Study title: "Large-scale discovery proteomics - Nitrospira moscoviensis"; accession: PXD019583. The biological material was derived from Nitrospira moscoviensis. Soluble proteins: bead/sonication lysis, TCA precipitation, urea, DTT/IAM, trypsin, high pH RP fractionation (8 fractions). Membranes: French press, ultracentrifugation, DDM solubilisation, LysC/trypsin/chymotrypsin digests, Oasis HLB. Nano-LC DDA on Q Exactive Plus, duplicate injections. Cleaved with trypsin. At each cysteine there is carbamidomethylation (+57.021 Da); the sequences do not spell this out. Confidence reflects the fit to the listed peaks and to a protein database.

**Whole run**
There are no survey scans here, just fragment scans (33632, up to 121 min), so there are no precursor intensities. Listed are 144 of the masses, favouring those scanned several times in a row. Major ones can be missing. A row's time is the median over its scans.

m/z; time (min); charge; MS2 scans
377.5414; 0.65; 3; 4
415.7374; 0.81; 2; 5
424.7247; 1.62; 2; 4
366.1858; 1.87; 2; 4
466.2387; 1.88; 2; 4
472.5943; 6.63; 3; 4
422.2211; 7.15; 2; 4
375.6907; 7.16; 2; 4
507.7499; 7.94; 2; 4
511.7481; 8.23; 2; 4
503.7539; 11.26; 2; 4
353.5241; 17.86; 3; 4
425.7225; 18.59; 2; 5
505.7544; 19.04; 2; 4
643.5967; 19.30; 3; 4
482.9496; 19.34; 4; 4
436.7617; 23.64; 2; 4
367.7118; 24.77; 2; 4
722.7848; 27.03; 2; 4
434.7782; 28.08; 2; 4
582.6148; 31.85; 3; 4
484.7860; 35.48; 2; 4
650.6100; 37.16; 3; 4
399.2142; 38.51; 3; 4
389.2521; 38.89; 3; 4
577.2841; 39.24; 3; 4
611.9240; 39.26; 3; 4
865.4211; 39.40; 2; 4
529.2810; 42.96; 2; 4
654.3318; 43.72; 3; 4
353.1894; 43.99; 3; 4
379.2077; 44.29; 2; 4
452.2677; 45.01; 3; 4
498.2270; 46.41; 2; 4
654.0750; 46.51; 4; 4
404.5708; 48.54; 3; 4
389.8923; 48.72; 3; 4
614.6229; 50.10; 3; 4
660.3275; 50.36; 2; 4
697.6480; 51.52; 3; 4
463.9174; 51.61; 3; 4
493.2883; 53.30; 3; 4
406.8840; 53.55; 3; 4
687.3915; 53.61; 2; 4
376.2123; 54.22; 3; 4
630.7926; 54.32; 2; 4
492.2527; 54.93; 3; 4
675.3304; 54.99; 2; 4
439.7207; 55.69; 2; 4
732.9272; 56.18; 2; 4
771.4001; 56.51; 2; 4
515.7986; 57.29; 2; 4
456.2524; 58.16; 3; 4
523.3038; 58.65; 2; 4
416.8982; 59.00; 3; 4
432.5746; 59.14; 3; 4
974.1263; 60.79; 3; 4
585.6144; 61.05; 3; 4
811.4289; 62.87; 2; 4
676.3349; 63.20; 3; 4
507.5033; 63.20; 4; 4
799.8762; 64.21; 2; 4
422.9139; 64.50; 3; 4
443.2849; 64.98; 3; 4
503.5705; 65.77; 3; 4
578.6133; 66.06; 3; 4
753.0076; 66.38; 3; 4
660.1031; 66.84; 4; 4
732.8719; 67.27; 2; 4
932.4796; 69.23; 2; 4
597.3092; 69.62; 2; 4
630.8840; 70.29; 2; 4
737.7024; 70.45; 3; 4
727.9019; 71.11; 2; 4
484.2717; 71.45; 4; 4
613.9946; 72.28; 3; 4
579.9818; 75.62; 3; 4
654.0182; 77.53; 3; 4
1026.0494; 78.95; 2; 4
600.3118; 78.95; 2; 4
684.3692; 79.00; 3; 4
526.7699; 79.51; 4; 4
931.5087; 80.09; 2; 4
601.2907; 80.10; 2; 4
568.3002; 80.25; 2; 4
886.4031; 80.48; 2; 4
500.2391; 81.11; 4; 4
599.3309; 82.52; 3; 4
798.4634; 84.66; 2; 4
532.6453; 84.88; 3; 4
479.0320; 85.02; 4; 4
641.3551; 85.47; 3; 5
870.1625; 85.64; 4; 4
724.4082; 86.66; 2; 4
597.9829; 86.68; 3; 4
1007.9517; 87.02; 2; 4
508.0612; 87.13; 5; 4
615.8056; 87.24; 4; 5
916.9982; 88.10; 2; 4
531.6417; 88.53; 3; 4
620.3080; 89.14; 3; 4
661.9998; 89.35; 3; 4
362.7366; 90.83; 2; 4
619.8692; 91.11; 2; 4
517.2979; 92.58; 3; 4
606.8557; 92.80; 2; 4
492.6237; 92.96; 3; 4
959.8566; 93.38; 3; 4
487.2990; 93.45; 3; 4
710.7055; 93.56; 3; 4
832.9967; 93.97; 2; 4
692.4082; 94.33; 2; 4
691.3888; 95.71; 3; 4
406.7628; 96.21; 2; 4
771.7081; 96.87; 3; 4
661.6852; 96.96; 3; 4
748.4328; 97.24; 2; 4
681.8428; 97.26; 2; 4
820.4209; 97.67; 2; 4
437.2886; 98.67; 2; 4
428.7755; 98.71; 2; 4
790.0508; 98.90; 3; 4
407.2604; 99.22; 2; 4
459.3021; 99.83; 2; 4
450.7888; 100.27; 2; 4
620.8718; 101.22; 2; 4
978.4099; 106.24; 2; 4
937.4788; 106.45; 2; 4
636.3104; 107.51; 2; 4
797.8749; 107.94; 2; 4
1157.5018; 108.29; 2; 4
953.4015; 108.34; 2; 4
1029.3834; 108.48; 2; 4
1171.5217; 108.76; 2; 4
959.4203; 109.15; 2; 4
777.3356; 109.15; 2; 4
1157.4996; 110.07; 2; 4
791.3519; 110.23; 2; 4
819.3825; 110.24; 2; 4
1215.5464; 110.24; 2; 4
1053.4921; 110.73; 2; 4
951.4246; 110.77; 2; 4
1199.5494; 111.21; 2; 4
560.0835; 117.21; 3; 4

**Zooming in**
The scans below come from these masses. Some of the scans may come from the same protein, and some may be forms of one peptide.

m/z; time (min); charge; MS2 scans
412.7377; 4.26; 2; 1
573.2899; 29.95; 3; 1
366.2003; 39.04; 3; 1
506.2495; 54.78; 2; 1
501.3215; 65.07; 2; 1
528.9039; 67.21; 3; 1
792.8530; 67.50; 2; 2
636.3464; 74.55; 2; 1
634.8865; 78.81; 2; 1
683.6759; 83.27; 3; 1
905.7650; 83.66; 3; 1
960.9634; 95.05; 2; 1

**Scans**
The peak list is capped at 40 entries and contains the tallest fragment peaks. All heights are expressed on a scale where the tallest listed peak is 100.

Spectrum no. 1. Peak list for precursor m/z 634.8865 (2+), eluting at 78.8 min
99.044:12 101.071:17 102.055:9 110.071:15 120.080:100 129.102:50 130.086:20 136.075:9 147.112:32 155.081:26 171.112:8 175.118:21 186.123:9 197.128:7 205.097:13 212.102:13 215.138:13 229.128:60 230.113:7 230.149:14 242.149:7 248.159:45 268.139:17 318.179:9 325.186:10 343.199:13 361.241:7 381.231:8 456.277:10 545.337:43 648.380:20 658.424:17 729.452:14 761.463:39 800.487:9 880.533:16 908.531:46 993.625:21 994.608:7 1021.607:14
Ions assigned: 147.11 -> y(1) | 248.16 -> y(2) | 361.24 -> y(3) | 268.14 -> b(2) | 648.38 -> b(6) | 761.46 -> b(7) | 381.23 -> b(7)²⁺ | 908.53 -> b(8) | 1021.61 -> b(9) | 129.10 -> y(1)-H2O | 130.09 -> y(1)-NH3 | 230.15 -> y(2)-H2O | 880.53 -> a(8) | 993.63 -> a(9) | 171.11 -> internal VA | 197.13 -> internal PV | 215.14 -> internal IT | 101.07 -> imm(Q) | 120.08 -> imm(F)
Top hit: (pyro)-QRIPVALFITK
Probability: 0.99
Also possible: n/a

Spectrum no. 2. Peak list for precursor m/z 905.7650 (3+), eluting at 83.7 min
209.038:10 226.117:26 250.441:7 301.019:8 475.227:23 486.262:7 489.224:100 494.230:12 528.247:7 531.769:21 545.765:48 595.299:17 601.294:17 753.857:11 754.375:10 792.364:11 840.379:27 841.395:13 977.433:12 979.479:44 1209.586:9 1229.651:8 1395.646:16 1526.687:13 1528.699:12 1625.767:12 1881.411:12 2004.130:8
Ions assigned: 494.23 -> y(4) | 754.38 -> y(6) | 979.48 -> y(8) | 1209.59 -> y(10) | 1395.65 -> y(12) | 1526.69 -> y(13) | 1625.77 -> y(14) | 840.38 -> b(9) | 977.43 -> b(10) | 489.22 -> b(10)²⁺ | 545.77 -> b(11)²⁺ | 595.30 -> b(12)²⁺ | 753.86 -> b(15)²⁺ | 226.12 -> internal PQ | 601.29 -> internal PQFLD
Top hit: GQGGKDAPEHLVMGEVMPQFLDTMK
Probability: 0.90
Also possible: n/a

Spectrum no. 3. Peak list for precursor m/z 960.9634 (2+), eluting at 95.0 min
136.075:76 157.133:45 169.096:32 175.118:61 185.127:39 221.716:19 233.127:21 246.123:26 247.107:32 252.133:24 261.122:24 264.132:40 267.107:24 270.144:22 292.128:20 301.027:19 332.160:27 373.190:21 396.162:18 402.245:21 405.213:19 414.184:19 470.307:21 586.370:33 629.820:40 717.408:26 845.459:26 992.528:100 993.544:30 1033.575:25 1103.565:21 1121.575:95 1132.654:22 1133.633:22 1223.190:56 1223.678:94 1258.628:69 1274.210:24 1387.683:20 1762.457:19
Ions assigned: 175.12 -> y(1) | 402.25 -> y(3) | 586.37 -> y(5) | 717.41 -> y(6) | 845.46 -> y(7) | 992.53 -> y(8) | 1121.58 -> y(9) | 1258.63 -> y(10) | 629.82 -> y(10)²⁺ | 1387.68 -> y(11) | 185.13 -> b(2) | 1103.57 -> y(9)-H2O | 157.13 -> a(2) | 267.11 -> internal EH
Top hit: AISDFEHEFQMALINR
Probability: 0.99
Also possible: n/a

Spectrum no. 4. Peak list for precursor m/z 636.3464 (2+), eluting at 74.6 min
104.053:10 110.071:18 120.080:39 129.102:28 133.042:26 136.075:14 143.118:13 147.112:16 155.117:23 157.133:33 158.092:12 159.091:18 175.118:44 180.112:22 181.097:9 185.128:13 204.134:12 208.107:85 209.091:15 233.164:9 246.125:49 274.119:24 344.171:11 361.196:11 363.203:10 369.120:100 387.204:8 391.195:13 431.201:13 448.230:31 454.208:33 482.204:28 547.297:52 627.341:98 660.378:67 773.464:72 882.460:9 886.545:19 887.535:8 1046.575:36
Ions assigned: 175.12 -> y(1) | 361.20 -> y(2) | 448.23 -> y(3) | 547.30 -> y(4) | 660.38 -> y(5) | 773.46 -> y(6) | 886.55 -> y(7) | 1046.58 -> y(8) | 158.09 -> y(1)-NH3 | 344.17 -> y(2)-NH3 | 431.20 -> y(3)-NH3 | 208.11 -> b(2)-H2O | 209.09 -> b(2)-NH3 | 369.12 -> b(3)-NH3 | 482.20 -> b(4)-NH3 | 627.34 -> precursor-H2O²⁺ | 246.13 -> internal CI-CO | 274.12 -> internal CI | 387.20 -> internal CIL | 133.04 -> imm(C(cam)) | 159.09 -> imm(W)
Top hit: QPCILIVSWR
Probability: 0.99
Also possible: n/a

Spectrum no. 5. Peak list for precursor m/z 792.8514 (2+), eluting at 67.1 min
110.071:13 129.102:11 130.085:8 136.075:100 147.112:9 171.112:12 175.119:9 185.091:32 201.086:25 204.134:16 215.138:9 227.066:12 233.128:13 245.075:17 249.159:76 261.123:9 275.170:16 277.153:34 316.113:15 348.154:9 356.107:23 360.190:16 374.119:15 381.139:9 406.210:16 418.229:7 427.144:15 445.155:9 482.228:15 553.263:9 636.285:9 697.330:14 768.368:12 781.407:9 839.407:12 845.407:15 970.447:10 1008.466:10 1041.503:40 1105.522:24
Ions assigned: 147.11 -> y(1) | 204.13 -> y(2) | 275.17 -> y(3) | 406.21 -> y(4) | 697.33 -> y(7) | 768.37 -> y(8) | 839.41 -> y(9) | 970.45 -> y(10) | 245.08 -> b(2) | 374.12 -> b(3) | 445.16 -> b(4) | 129.10 -> y(1)-H2O | 130.09 -> y(1)-NH3 | 227.07 -> b(2)-H2O | 356.11 -> b(3)-H2O | 427.14 -> b(4)-H2O | 171.11 -> internal AV | 201.09 -> internal EA | 316.11 -> internal DEA | 136.08 -> imm(Y)
Top hit: EDEAVAMAAGAYMAGK
Probability: 0.99
Also possible: n/a
Likely also present: YLTTPYSYLSM(ox)TK, charge 2, m/z 792.38; its peaks: 277.15 -> b(2) | 482.23 -> y(4) | 845.41 -> y(7) | 1008.47 -> y(8) | 1105.52 -> y(9)

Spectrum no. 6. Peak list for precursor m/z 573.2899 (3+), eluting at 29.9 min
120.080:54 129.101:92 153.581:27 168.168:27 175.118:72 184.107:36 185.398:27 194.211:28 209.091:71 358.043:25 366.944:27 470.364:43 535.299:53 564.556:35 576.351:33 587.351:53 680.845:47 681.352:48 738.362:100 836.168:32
Ions assigned: 175.12 -> y(1) | 535.30 -> y(5) | 680.85 -> y(12)²⁺ | 738.36 -> y(13)²⁺ | 120.08 -> imm(F) | 681.35 -> y(12)²⁺ iso1
Top hit: NKDLRPDSQEAAAFR
Probability: 0.90
Also possible: n/a

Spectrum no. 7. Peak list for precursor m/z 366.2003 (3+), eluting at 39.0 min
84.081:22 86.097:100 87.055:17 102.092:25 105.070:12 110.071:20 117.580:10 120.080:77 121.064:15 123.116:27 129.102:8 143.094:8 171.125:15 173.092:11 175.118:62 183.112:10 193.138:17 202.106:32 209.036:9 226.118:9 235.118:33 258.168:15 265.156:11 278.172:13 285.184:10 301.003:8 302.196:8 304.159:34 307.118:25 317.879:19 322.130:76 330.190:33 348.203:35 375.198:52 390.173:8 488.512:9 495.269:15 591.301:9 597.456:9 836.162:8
Ions assigned: 175.12 -> y(1) | 304.16 -> y(2) | 375.20 -> y(3) | 235.12 -> b(2) | 348.20 -> b(3) | 495.27 -> b(4) | 330.19 -> b(3)-H2O | 591.30 -> b(5)-H2O | 86.10 -> imm(L/I) | 87.06 -> imm(N) | 110.07 -> imm(H) | 120.08 -> imm(F)
Top hit: HPLFNLAER
Probability: 0.99
Also possible: n/a

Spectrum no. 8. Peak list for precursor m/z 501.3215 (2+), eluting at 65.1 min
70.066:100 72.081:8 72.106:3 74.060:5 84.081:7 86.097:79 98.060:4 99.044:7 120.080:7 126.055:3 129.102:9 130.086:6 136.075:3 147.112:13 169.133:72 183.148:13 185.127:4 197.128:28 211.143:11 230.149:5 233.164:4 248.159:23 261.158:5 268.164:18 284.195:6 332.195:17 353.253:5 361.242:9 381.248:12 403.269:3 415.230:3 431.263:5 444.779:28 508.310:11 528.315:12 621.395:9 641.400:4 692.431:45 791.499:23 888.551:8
Relative to scan 1, this peptide measures about 267.13 Da lighter. The peaks in common include that scan's y(1), y(2) and y(3). Moved by the same mass: that scan's b(6) to 381.25 (b(4) here), b(8) to 641.40 (b(6) here).
Ions assigned: 147.11 -> y(1) | 248.16 -> y(2) | 361.24 -> y(3) | 508.31 -> y(4) | 621.40 -> y(5) | 692.43 -> y(6) | 791.50 -> y(7) | 888.55 -> y(8) | 444.78 -> y(8)²⁺ | 211.14 -> b(2) | 381.25 -> b(4) | 641.40 -> b(6) | 129.10 -> y(1)-H2O | 130.09 -> y(1)-NH3 | 230.15 -> y(2)-H2O | 183.15 -> a(2) | 353.25 -> a(4) | 169.13 -> internal PV-CO | 185.13 -> internal AL | 197.13 -> internal PV | 233.16 -> internal LF-CO | 261.16 -> internal LF | 268.16 -> internal PVA | 284.20 -> internal VAL | 332.20 -> internal ALF | 431.26 -> internal VALF | 528.32 -> internal PVALF | 70.07 -> imm(P) | 72.08 -> imm(V) | 74.06 -> imm(T) | 84.08 -> imm(K-NH3) | 86.10 -> imm(L/I) | 120.08 -> imm(F)
Top hit: IPVALFITK
Probability: 0.99
Also possible: n/a

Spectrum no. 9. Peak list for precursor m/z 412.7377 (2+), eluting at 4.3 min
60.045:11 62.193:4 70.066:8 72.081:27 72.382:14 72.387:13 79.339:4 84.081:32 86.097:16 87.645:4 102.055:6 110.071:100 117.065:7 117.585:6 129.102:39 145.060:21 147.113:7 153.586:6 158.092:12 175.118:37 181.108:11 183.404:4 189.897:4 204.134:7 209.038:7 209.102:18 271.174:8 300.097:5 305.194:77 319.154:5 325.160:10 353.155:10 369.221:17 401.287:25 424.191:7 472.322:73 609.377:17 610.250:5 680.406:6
Ions assigned: 175.12 -> y(1) | 401.29 -> y(3) | 472.32 -> y(4) | 609.38 -> y(5) | 305.19 -> y(5)²⁺ | 369.22 -> y(7)²⁺ | 145.06 -> b(2) | 353.16 -> b(4) | 424.19 -> b(5) | 158.09 -> y(1)-NH3 | 271.17 -> y(2)-NH3 | 60.05 -> a(1) | 117.07 -> a(2) | 325.16 -> a(4) | 181.11 -> internal AH-CO | 209.10 -> internal AH | 86.10 -> imm(L/I) | 110.07 -> imm(H)
Top hit: SGAHAIIR
Probability: 0.99
Also possible: n/a

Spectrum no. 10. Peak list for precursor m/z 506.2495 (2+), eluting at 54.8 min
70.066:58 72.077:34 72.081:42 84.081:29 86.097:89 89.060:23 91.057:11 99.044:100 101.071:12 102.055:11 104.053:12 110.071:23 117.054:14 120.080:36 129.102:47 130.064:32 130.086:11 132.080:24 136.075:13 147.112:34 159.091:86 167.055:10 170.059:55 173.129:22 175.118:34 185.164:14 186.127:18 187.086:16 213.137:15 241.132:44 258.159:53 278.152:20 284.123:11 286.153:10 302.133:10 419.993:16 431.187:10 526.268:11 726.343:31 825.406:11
Ions assigned: 147.11 -> y(1) | 278.15 -> y(2) | 526.27 -> y(4) | 726.34 -> y(6) | 825.41 -> y(7) | 286.15 -> b(2) | 129.10 -> y(1)-H2O | 130.09 -> y(1)-NH3 | 258.16 -> a(2) | 284.12 -> internal AET-H2O | 302.13 -> internal AET | 72.08 -> imm(V) | 84.08 -> imm(K-NH3) | 102.06 -> imm(E) | 104.05 -> imm(M) | 120.08 -> imm(F) | 159.09 -> imm(W)
Top hit: WVAETFMK
Probability: 0.99
Also possible: n/a

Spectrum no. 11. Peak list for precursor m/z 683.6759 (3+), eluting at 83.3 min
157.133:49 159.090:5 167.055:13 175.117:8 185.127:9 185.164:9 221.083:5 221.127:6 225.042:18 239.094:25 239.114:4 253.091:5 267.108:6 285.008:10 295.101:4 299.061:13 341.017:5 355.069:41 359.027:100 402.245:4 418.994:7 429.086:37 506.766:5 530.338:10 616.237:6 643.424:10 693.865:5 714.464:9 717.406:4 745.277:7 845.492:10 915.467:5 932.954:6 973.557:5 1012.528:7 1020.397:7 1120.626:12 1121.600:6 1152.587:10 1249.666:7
Relative to scan 3, the neutral mass is about 128.09 Da heavier. Shared peaks include scan 3's b(2). Shifted by that mass: scan 3's y(3) to 530.34 (y(4) here), y(5) to 714.46 (y(6) here), y(6) to 845.49 (y(7) here), y(7) to 973.56 (y(8) here), y(8) to 1120.63 (y(9) here).
Ions assigned: 530.34 -> y(4) | 643.42 -> y(5) | 714.46 -> y(6) | 845.49 -> y(7) | 973.56 -> y(8) | 1120.63 -> y(9) | 1249.67 -> y(10) | 693.87 -> y(11)²⁺ | 932.95 -> y(15)²⁺ | 185.13 -> b(2) | 157.13 -> a(2)
Top hit: AISDFEHEFQMALINRK
Probability: 0.99
Also possible: n/a

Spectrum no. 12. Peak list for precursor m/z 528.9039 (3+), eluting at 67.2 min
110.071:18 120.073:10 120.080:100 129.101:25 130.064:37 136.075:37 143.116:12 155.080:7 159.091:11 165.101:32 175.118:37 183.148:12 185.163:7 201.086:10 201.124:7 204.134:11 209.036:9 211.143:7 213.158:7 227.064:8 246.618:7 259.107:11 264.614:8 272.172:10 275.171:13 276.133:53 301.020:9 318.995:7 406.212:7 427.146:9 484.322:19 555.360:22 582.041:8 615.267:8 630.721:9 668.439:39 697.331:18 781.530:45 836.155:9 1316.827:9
Same neutral mass as scan 5, in a different charge state and at about the same time. Recurring here: scan 5's y(2), y(3), y(4) and y(7).
Ions assigned: 204.13 -> y(2) | 275.17 -> y(3) | 406.21 -> y(4) | 697.33 -> y(7) | 615.27 -> b(6) | 129.10 -> y(1)-H2O | 227.06 -> b(2)-H2O | 427.15 -> b(4)-H2O | 136.08 -> imm(Y)
Top hit: EDEAVAMAAGAYMAGK
Probability: 0.90
Also possible: n/a
Likely also present: FQILAPIVR, charge 2, m/z 528.83; its peaks: 175.12 -> y(1) | 276.13 -> b(2) | 484.32 -> y(4) | 555.36 -> y(5) | 668.44 -> y(6) | 781.53 -> y(7)

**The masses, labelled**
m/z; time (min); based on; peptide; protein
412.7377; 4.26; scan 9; SGAHAIIR; coaD
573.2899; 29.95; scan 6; NKDLRPDSQEAAAFR; T6SS Phospholipase effector Tle1-like catalytic domain-containing protein (A0A0K2GA44)
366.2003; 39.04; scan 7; HPLFNLAER; coaD
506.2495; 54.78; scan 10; WVAETFMK; comD
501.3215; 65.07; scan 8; IPVALFITK; comD
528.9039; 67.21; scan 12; EDEAVAMAAGAYMAGK; comD
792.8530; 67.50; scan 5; EDEAVAMAAGAYMAGK; comD
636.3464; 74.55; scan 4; QPCILIVSWR; comD
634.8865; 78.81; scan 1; (pyro)-QRIPVALFITK; comD
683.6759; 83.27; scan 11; AISDFEHEFQMALINRK; coaD
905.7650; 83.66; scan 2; GQGGKDAPEHLVMGEVMPQFLDTMK; comD
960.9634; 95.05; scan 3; AISDFEHEFQMALINR; coaD

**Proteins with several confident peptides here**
- Scans 1, 2, 4, 5, 8, 10 and 12: 6 peptides of Sulfopyruvate decarboxylase, alpha subunit (comD, A0A0K2G8W0). These scans cover residues 46-61, 88-122 and 139-157 of its 165 residues.
- Scans 3, 7, 9 and 11: 4 peptides of Phosphopantetheine adenylyltransferase (coaD, A0A0K2GC93). These scans cover residues 42-50, 80-87 and 91-107 of its 162 residues.